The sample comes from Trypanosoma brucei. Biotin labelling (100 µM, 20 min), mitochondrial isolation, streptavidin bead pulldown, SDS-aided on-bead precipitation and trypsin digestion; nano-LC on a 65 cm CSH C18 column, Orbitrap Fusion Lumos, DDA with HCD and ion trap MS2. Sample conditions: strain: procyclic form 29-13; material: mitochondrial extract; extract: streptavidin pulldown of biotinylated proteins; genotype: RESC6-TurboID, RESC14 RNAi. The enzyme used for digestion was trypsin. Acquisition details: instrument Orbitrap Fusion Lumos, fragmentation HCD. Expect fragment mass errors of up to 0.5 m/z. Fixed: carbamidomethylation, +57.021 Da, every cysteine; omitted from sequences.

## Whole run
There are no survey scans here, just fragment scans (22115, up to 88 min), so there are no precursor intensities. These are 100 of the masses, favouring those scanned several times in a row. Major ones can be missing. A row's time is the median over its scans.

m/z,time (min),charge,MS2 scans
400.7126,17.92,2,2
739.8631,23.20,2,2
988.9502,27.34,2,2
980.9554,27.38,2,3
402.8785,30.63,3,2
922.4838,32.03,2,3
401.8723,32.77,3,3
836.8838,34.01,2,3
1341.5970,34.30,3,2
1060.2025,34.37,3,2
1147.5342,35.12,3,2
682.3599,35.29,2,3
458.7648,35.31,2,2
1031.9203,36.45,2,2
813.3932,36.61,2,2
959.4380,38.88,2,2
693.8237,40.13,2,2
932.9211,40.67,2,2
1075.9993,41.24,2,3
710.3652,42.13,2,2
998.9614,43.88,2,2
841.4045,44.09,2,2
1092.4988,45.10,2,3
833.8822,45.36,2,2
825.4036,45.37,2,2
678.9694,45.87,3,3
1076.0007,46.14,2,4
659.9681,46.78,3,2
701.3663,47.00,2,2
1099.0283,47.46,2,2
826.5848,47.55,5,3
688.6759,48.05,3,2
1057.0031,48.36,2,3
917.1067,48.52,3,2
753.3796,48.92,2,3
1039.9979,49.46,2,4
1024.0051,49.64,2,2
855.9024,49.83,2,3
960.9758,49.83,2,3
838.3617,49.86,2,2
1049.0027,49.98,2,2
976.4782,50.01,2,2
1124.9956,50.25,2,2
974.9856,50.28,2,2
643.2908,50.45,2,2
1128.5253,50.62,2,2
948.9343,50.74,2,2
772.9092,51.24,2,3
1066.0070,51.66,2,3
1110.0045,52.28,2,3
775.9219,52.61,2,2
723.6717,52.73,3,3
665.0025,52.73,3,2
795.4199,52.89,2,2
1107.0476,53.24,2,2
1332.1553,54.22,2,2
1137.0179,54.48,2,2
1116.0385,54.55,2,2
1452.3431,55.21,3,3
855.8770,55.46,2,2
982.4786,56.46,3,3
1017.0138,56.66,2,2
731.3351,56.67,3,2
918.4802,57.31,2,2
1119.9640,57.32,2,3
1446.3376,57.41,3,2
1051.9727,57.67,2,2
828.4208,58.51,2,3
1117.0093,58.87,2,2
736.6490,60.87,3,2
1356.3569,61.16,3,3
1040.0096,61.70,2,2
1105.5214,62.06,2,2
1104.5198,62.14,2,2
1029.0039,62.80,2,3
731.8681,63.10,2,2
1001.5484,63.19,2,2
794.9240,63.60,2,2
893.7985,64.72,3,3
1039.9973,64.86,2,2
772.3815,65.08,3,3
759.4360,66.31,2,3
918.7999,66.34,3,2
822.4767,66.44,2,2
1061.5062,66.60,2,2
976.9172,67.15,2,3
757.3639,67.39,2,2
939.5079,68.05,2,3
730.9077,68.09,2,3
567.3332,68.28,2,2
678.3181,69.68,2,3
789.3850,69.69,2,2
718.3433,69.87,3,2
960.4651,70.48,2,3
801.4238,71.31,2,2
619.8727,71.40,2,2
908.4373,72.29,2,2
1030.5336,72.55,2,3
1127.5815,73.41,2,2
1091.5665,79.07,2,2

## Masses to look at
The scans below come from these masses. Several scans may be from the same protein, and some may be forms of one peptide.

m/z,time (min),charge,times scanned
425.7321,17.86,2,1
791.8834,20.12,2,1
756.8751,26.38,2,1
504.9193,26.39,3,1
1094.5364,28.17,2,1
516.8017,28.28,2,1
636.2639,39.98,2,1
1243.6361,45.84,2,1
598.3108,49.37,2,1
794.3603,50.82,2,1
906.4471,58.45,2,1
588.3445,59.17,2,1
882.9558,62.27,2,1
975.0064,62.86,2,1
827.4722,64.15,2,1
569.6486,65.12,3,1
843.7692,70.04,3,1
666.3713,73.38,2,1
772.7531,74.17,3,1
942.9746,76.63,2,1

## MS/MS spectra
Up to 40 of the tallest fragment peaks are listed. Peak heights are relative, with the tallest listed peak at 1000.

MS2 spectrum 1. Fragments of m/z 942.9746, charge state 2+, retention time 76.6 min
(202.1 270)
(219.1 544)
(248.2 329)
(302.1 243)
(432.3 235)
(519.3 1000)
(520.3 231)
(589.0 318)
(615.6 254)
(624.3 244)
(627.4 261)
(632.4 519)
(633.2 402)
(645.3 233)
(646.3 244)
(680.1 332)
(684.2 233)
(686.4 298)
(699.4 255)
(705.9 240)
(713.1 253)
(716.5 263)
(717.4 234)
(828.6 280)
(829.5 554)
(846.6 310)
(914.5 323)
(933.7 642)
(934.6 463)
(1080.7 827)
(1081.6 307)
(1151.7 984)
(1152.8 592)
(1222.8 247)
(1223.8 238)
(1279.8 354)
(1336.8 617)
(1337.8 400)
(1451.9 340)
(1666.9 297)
Best hit: AM[+15.9949]TNDGGAAFSTLISALTK
Reliability: very high, 99%
Annotation: y5 (519.3); y11 (1151.7); y10 (1080.7); y9 (933.7); y14 (1336.8); y11 isotope (1152.8); b2 (219.1); y6 (632.4); y14 isotope (1337.8); y13 (1279.8); y15 (1451.9); y2 (248.2); y8 (846.6); y10 isotope (1081.6); y17 (1666.9); y8-H2O (828.6); b2-NH3 (202.1); y12 (1222.8); b7-NH3 (646.3); b3-H2O (302.1); y12 isotope (1223.8); y4 (432.3); b7-H2O (645.3); y5 isotope (520.3)

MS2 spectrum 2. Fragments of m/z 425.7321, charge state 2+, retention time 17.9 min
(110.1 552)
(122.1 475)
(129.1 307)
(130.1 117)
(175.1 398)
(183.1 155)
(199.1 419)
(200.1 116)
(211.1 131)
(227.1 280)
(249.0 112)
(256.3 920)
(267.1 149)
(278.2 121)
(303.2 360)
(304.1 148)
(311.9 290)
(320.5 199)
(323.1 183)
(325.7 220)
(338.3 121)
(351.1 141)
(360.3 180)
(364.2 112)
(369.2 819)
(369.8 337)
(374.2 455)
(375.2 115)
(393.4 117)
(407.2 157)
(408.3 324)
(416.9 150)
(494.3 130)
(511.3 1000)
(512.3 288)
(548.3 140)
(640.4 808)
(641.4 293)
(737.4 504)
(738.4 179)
Best hit: LPEHAQR
Reliability: very high, 99%
Annotation: y4 (511.3); y4++ (256.3); y6++ (369.2); y5 (640.4); H immonium (110.1); y6 (737.4); y3 (374.2); y1 (175.1); y2 (303.2); y5 isotope (641.4); y4 isotope (512.3); y6 isotope (738.4); a2 (183.1); prec-H2O++ (416.9); b5 (548.3); b2 (211.1); y4-NH3 (494.3); y3 isotope (375.2)

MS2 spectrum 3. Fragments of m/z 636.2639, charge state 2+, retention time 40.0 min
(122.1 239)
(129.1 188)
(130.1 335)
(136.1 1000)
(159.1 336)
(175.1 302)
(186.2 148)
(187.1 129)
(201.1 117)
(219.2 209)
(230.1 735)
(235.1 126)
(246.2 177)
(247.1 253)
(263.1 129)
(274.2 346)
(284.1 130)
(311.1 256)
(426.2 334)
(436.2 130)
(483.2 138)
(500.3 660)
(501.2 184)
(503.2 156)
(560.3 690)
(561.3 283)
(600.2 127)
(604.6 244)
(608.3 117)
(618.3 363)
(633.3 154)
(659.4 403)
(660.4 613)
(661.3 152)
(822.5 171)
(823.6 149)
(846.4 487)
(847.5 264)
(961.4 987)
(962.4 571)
Best hit: YM[+15.9949]DWCPEVR
Reliability: very high, 99%
Annotation: y7 (961.4); y4 (500.3); y5 (660.4); y7 isotope (962.4); y6 (846.4); y2 (274.2); W immonium (159.1); b3 (426.2); y1 (175.1); y6 isotope (847.5); b2 (311.1); y4 isotope (501.2); y5 isotope (661.3); y4-NH3 (483.2)

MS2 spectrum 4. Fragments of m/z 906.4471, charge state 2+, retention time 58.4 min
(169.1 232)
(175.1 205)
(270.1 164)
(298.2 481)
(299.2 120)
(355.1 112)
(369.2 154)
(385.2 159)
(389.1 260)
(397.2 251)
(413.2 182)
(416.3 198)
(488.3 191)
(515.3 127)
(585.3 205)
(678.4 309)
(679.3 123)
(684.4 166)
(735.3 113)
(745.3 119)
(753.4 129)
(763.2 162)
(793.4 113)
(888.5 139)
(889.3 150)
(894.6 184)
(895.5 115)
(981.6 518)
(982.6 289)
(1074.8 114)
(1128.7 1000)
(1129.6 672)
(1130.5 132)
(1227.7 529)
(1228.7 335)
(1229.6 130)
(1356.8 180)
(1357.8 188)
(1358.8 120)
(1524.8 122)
Best hit: ATDPAEVFSTDYVGAIR
Reliability: very high, 99%
Annotation: y10 (1128.7); y10 isotope (1129.6); y11 (1227.7); y9 (981.6); y11 isotope (1228.7); y6 (678.4); y9 isotope (982.6); y1 (175.1); b6 (585.3); y4 (416.3); y12 isotope (1357.8); y8 (894.6); y12 (1356.8); b7 (684.4); b3-H2O (270.1); y14++ (763.2); b4 (385.2); y5 (515.3); y6 isotope (679.3); y14 (1524.8); y8 isotope (895.5); y7 (793.4)

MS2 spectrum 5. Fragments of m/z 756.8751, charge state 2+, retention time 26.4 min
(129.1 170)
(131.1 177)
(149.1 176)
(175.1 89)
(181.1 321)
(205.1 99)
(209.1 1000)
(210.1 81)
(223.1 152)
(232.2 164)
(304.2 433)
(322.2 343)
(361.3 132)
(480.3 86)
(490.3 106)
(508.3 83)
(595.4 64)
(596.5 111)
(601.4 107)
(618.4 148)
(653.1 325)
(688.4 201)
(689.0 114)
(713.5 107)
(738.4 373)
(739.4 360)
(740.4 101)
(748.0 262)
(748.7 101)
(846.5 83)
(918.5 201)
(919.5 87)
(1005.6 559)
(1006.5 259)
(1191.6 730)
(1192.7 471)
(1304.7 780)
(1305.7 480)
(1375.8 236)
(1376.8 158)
Best hit: HALWSYHKEEGR
Reliability: very high, 99%
Annotation: b2 (209.1); y10 (1304.7); y9 (1191.6); y8 (1005.6); y10 isotope (1305.7); y9 isotope (1192.7); b3-H2O (304.2); y6-NH3 (738.4); b3 (322.2); y10++ (653.1); a2 (181.1); prec-H2O++ (748.0); y11 (1375.8); y11++ (688.4); y7 (918.5); y2 (232.2); y11 isotope (1376.8); y5 (618.4); y3 (361.3); y9++ (596.5); y5-NH3 (601.4); y4 or b4-H2O (490.3); prec-NH3++ (748.7); y1 (175.1); y7 isotope (919.5); a4 (480.3); b4 (508.3); b5 (595.4)

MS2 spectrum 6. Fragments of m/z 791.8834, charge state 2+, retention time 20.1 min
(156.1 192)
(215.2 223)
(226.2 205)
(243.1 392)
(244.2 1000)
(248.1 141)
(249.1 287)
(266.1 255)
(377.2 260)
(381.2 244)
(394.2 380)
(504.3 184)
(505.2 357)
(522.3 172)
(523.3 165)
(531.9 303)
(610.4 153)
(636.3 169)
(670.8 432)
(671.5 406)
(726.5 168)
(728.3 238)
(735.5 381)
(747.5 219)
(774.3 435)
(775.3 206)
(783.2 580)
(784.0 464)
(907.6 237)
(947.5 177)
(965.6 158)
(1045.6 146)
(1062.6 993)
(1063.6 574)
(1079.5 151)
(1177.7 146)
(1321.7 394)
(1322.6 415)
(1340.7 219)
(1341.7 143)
Best hit: IEYDDAEHTKHPK
Reliability: very high, 99%
Annotation: y2 (244.2); y9 (1062.6); prec-H2O++ (783.2); y9 isotope (1063.6); y11++ (670.8); b11-H2O (1321.7); b2 (243.1); y12++ (735.5); y9++ (531.9); y3 (381.2); a2 (215.2); y6 (747.5); y11 (1340.7); y2-H2O (226.2); b4-NH3 (504.3); y8 (947.5); b5 (636.3); y12-H2O++ (726.5); y5 (610.4); y10 (1177.7); y9-NH3 (1045.6); y11 isotope (1341.7)

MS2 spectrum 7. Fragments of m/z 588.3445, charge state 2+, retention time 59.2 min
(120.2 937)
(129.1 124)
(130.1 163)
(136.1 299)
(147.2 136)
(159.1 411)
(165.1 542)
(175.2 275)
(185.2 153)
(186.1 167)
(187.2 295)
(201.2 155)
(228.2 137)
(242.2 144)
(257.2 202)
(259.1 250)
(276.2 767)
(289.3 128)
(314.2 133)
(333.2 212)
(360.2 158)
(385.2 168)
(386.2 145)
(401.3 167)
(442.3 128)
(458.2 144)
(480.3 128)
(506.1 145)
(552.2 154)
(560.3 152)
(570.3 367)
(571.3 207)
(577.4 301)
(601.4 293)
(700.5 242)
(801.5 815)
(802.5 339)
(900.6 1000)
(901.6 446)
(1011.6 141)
Best hit: FQVTVAELIR
Reliability: very high, 99%
Annotation: y8 (900.6); y7 (801.5); b2 (276.2); y8 isotope (901.6); y7 isotope (802.5); y5 (601.4); y1 (175.2); b2-NH3 (259.1); y6 (700.5); y3 or y7++ (401.3); b4-H2O (458.2); y9-NH3 (1011.6)

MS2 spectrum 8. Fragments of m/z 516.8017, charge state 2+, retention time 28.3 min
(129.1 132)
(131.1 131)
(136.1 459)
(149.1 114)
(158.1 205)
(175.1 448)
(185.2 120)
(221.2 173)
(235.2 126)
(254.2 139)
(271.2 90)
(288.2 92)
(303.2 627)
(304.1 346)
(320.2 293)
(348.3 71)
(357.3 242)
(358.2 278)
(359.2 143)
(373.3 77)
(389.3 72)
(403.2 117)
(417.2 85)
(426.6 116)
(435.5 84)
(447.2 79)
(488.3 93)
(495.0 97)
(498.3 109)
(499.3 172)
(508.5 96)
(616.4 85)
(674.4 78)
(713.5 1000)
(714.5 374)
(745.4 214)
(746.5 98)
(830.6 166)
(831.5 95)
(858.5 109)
Best hit: RFLAQELR
Reliability: very high, 99%
Annotation: y1 (175.1); b6 (745.4); y1-NH3 (158.1); a1 (129.1); b7 (858.5); b6 isotope (746.5); b4 (488.3); y2 (288.2); y2-NH3 (271.2); y3 or b3 (417.2); y5 or b5 (616.4); b6++ (373.3); a3 (389.3)

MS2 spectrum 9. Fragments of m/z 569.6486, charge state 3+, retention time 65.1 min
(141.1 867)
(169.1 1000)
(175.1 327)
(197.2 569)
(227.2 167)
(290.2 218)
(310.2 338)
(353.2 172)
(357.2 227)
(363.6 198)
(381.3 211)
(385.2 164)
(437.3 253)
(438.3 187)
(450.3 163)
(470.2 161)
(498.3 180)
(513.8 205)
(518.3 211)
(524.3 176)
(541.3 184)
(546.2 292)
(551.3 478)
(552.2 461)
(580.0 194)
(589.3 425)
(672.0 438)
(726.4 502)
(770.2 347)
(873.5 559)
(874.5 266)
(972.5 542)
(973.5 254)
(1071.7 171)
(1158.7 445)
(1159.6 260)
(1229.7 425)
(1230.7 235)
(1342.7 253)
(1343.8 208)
Best hit: APPVLASVVFHAVEDR
Reliability: very high, 99%
Annotation: b2 (169.1); a2 (141.1); y7 (873.5); y8 (972.5); y6 (726.4); y10 (1158.7); y12++ (672.0); y5 (589.3); y11 (1229.7); y14++ (770.2); y1 (175.1); y15+++ (546.2); y7 isotope (874.5); y10 isotope (1159.6); y8 isotope (973.5); y12 (1342.7); y7++ (437.3); y11 isotope (1230.7); y2 (290.2); y4 (518.3); y12 isotope (1343.8); y14+++ (513.8); y6++ (363.6); y10++ (580.0); y9 (1071.7); a5 (450.3)

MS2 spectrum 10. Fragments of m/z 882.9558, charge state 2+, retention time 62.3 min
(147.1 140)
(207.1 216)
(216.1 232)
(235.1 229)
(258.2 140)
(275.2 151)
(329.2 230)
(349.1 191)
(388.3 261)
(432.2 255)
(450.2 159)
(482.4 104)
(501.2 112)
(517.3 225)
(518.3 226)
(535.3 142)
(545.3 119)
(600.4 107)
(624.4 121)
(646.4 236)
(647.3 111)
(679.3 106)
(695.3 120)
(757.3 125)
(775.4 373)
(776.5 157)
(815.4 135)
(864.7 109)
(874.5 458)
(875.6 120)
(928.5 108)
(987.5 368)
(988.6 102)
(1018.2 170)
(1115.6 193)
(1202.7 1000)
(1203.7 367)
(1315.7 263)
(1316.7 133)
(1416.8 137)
Best hit: YANTLSQLVEEEIQK
Reliability: very high, 99%
Annotation: y10 (1202.7); y7 (874.5); y6 (775.4); y8 (987.5); y10 isotope (1203.7); y11 (1315.7); y3 (388.3); b4-H2O (432.2); y5 (646.4); b2 (235.1); y4 (517.3); a2 (207.1); y9 (1115.6); b3 (349.1); b4 (450.2); y6 isotope (776.5); y2 (275.2); a5 (535.3); y2-NH3 (258.2); y1 (147.1); y12 (1416.8); y11 isotope (1316.7); y7 isotope (875.6); b5-H2O (545.3); y5 isotope (647.3); y8 isotope (988.6)

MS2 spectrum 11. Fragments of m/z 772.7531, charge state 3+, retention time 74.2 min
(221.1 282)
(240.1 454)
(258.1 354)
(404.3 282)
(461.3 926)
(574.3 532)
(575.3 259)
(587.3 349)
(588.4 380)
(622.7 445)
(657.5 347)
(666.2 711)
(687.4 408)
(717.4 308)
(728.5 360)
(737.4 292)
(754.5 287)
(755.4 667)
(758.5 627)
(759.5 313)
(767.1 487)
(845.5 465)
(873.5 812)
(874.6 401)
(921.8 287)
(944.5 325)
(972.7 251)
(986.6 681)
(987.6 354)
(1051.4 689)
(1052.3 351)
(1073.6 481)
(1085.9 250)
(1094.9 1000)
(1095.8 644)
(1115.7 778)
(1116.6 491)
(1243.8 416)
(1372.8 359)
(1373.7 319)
Best hit: KSSATIEQVEKEIDALLGGAEK
Reliability: very high, 99%
Annotation: y21++ (1094.9); y5 (461.3); y9 (873.5); y11 (1115.7); b12++ (666.2); y20++ (1051.4); y10 (986.6); y8 (758.5); y6 (574.3); y11 isotope (1116.6); prec-H2O+++ (767.1); b10 (1073.6); b8 (845.5); y12++ (622.7); y12 (1243.8); y7 (687.4); y9 isotope (874.6); b6 (588.4); y13 (1372.8); y10 isotope (987.6); b9 (944.5); y13 isotope (1373.7); y8 isotope (759.5); b7 (717.4); y17++ (921.8); y4 (404.3); y6 isotope (575.3); b21++ or y21-H2O++ (1085.9)

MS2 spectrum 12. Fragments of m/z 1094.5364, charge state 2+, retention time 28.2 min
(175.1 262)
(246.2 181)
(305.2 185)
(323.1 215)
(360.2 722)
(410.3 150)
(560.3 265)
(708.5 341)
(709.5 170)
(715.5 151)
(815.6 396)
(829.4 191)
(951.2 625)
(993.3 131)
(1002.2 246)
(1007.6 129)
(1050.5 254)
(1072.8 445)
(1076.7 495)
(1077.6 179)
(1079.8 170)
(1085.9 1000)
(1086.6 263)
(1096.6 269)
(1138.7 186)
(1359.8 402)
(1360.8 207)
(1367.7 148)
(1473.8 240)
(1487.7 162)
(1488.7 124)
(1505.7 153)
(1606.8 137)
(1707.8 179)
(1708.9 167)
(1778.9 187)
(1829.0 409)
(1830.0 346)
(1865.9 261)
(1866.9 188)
Best hit: SAEAAERNPIVTQTSTGDNAR
Reliability: very high, 99%
Annotation: prec-H2O++ (1085.9); y3 (360.2); y18++ (951.2); b18 (1829.0); y13 (1359.8); y15++ (815.6); y17 (1830.0); y1 (175.1); y10 (1050.5); y14 (1473.8); y13 isotope (1360.8); b8 (829.4); b11 (1138.7); y2 (246.2); b7 (715.5); b13 (1367.7); b20++ (1007.6)

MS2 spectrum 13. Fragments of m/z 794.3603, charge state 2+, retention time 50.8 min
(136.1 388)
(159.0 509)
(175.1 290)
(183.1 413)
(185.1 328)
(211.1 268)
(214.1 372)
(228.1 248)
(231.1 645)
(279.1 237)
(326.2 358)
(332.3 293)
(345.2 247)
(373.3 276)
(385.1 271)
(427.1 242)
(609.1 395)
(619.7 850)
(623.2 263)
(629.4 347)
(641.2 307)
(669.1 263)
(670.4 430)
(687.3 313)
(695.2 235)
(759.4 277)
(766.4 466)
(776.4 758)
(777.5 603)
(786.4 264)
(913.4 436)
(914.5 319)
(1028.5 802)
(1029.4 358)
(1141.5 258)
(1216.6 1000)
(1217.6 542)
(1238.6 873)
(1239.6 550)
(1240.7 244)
Best hit: FTTPLDFCSSQER
Reliability: very high, 99%
Annotation: y10 (1238.6); y10++ (619.7); y8 (1028.5); b2-H2O (231.1); y10 isotope (1239.6); y6 (766.4); y7 (913.4); y11++ (670.4); y8 isotope (1029.4); y7 isotope (914.5); b3-H2O (332.3); y1 (175.1); y9 (1141.5)

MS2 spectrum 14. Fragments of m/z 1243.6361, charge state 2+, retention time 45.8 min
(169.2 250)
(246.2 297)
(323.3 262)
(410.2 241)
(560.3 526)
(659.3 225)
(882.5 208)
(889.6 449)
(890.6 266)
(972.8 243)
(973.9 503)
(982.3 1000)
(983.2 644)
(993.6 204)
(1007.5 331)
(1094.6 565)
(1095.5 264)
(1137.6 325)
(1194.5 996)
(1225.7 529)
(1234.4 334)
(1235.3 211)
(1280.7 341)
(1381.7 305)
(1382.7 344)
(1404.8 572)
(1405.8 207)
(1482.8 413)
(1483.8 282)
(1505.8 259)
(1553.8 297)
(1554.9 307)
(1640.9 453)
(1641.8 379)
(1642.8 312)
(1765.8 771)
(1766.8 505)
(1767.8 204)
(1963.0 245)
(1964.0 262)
Best hit: VPPGEATTLDTPGIGSGTGVSGTTSVK
Reliability: low, 60%
Annotation: y26++ (1194.5); y16 (1404.8); prec-H2O++ (1234.4); y13 (1137.6); y2 (246.2); a4 (323.3); y17 (1505.8); a2 (169.2); y16 isotope (1405.8); y11 (993.6)

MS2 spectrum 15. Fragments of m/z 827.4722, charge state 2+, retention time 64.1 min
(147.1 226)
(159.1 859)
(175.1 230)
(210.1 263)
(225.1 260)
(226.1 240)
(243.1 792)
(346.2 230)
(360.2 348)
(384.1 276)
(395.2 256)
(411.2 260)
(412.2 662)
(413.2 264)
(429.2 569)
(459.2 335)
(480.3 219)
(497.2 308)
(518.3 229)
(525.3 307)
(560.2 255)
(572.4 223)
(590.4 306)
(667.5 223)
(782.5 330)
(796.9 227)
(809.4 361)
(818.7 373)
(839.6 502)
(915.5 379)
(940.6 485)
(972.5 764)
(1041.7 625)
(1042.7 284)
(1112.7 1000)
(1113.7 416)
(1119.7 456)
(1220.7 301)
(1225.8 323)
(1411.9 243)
Best hit: QNWLATTGPLIVAAAK
Reliability: very high, 99%
Annotation: y12 (1112.7); W immonium (159.1); b2 (243.1); b3-NH3 (412.2); y11 (1041.7); b3 (429.2); y9 (839.6); y10 (940.6); y12 isotope (1113.7); prec-H2O++ (818.7); y4 (360.2); y5 (459.2); y8 (782.5); y13 (1225.8); b4-NH3 (525.3); y11 isotope (1042.7); b2-H2O (225.1); b3-H2O (411.2); y14 (1411.9); y1 (147.1); y7-H2O (667.5); y6 (572.4)

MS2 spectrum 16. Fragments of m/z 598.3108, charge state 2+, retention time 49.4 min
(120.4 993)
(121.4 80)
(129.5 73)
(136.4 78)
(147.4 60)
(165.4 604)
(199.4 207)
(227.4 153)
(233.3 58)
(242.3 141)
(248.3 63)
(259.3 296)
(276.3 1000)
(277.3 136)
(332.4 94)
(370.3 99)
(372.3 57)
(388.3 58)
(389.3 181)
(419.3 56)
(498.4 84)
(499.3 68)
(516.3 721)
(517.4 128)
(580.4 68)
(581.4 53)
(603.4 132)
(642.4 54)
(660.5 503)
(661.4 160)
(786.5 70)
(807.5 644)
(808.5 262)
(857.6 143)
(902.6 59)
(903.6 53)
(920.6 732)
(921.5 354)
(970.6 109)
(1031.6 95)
Best hit: none found

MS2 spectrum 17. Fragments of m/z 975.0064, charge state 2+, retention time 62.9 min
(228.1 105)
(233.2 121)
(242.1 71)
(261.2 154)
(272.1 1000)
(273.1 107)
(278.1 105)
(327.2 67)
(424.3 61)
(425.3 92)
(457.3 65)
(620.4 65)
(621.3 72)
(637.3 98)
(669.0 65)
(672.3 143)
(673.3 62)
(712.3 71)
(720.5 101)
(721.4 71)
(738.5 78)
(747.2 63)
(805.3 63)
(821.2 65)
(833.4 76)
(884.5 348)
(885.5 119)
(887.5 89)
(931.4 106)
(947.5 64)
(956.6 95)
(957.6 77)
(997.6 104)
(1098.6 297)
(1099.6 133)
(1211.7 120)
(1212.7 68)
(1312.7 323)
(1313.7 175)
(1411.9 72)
Best hit: LFYNVTITIPDSTPDPR
Reliability: very high, 99%
Annotation: y2 (272.1); y8 (884.5); y12 (1312.7); y10 (1098.6); y12 isotope (1313.7); b2 (261.2); y6 (672.3); y10 isotope (1099.6); a2 (233.2); y11 (1211.7); y8 isotope (885.5); y9 (997.6); b6-H2O (720.5); b5 (637.3); b6 (738.5); b7-H2O (833.4); y13 (1411.9); y11 isotope (1212.7); b5-NH3 (620.4); y6 isotope (673.3); b3 (424.3)

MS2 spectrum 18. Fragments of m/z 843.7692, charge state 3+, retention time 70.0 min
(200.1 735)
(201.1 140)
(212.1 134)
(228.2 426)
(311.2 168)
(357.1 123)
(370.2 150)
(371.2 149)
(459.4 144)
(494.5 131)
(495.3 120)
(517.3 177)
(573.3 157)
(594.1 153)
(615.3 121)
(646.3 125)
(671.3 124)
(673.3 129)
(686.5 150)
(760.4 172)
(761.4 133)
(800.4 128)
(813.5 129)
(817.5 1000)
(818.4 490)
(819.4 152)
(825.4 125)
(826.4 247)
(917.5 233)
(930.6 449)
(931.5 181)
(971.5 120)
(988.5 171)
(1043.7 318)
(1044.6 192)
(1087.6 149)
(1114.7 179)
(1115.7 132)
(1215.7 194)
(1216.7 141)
Best hit: NIEDTMNVAVVQTALLGNEEQIK
Reliability: very high, 99%
Annotation: y7 (817.5); a2 (200.1); y8 (930.6); b2 (228.2); y9 (1043.7); b8 (917.5); y11 (1215.7); y9 isotope (1044.6); y8 isotope (931.5); y10 (1114.7); y4 (517.3); y6 (760.4); b9 (988.5); b5 (573.3); b11++ (594.1); b10 (1087.6); b8++ (459.4); y11 isotope (1216.7); y10 isotope (1115.7); y5 (646.3); b3 (357.1); b9-NH3 (971.5)

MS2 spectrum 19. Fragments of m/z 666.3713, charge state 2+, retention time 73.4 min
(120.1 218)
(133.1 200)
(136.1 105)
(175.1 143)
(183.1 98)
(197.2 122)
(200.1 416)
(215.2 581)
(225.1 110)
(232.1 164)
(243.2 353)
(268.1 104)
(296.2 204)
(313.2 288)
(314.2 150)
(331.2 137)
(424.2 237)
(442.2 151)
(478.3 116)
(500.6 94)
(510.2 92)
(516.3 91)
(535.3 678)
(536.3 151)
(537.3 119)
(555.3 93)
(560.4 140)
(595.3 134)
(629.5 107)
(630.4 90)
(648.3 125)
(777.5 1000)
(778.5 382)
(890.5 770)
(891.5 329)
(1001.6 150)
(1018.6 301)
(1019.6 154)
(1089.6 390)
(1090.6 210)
Best hit: ELAQLLEGFVGR
Reliability: very high, 98%
Annotation: y7 (777.5); y8 (890.5); y5 (535.3); a2 (215.2); y10 (1089.6); y7 isotope (778.5); b2 (243.2); y8 isotope (891.5); y9 (1018.6); y3-H2O (313.2); b4-H2O (424.2); F immonium (120.1); y10 isotope (1090.6); b3-H2O (296.2); y2 (232.1); y9 isotope (1019.6); y5 isotope (536.3); b4 (442.2); b9 (1001.6); y1 (175.1); y3 (331.2); y4 (478.3); b2-H2O (225.1); b5 (555.3)

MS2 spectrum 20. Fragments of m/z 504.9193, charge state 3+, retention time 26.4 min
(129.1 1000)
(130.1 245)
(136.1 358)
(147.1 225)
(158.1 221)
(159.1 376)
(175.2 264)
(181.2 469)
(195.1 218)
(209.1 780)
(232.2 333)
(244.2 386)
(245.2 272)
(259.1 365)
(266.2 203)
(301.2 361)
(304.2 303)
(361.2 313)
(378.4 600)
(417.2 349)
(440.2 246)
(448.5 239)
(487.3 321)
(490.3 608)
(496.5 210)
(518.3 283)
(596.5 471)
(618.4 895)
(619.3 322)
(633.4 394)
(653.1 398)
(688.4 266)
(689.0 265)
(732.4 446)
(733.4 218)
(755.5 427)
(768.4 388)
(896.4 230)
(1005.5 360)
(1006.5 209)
The same neutral mass as scan 5, at another charge and at about the same time. Shared peaks include scan 5's y1, y2, y3, y5, y8, y9++, y10++ and y11++.
Best hit: HALWSYHKEEGR
Reliability: very high, 99%
Annotation: y5 (618.4); b2 (209.1); y4 (490.3); y6++ (378.4); y9++ (596.5); a2 (181.2); y6 (755.5); y10++ (653.1); W immonium (159.1); y8 (1005.5); Y immonium (136.1); y2 (232.2); y5 isotope (619.3); y3 (361.2); b3-H2O (304.2); y11++ (688.4); y1 (175.2); b7++ (448.5); y1-NH3 (158.1); y8 isotope (1006.5)

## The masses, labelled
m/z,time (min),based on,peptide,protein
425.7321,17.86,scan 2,LPEHAQR,Tb03.1J15.780
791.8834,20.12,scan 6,IEYDDAEHTKHPK,Tb03.1J15.780
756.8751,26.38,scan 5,HALWSYHKEEGR,Tb05.26K5.220
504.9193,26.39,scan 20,HALWSYHKEEGR,Tb05.26K5.220
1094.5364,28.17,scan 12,SAEAAERNPIVTQTSTGDNAR,Tb05.26K5.220
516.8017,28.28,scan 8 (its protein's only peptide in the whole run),RFLAQELR,Zeta toxin domain-containing protein (Q382R5) (rests on one peptide)
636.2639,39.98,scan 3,YM[+15.9949]DWCPEVR,Tb05.26K5.220
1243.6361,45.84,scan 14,VPPGEATTLDTPGIGSGTGVSGTTSVK (uncertain),"Tb05.30F7.370, if the peptide is right"
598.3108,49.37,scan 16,unknown,-
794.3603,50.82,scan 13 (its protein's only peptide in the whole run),FTTPLDFCSSQER,TRUD domain-containing protein (Q38DA8) (rests on one peptide)
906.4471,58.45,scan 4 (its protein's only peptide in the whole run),ATDPAEVFSTDYVGAIR,3-hydroxyisobutyryl-CoA hydrolase (Q381D8) (rests on one peptide)
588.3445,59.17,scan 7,FQVTVAELIR,Tb03.1J15.780
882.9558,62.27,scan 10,YANTLSQLVEEEIQK,Tb05.30F7.370
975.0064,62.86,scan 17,LFYNVTITIPDSTPDPR,Tb07.27E10.330
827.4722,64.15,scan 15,QNWLATTGPLIVAAAK,Tb07.10C21.590
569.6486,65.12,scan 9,APPVLASVVFHAVEDR,Tb07.10C21.590
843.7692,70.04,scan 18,NIEDTMNVAVVQTALLGNEEQIK,PFRA
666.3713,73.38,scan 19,ELAQLLEGFVGR,Tb07.10C21.590
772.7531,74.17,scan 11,KSSATIEQVEKEIDALLGGAEK,Tb05.26K5.220
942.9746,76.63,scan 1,AM[+15.9949]TNDGGAAFSTLISALTK,Tb07.10C21.590

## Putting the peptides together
- Scans 1, 9, 15 and 19: 4 peptides of Uncharacterized protein (Tb07.10C21.590, Q582F9). These scans cover residues 257-275, 749-764, 970-981 and 1199-1214 of its 1988 residues.
- Scans 2, 6 and 7: 3 peptides of Uncharacterized protein (Tb03.1J15.780, Q57XV1). These scans cover residues 374-380, 782-794 and 813-822 of its 831 residues.
- Scans 3, 5, 11, 12 and 20: 4 peptides of Uncharacterized protein (Tb05.26K5.220, Q57ZW9). These scans cover residues 65-86, 109-120, 263-271 and 317-337 of its 370 residues.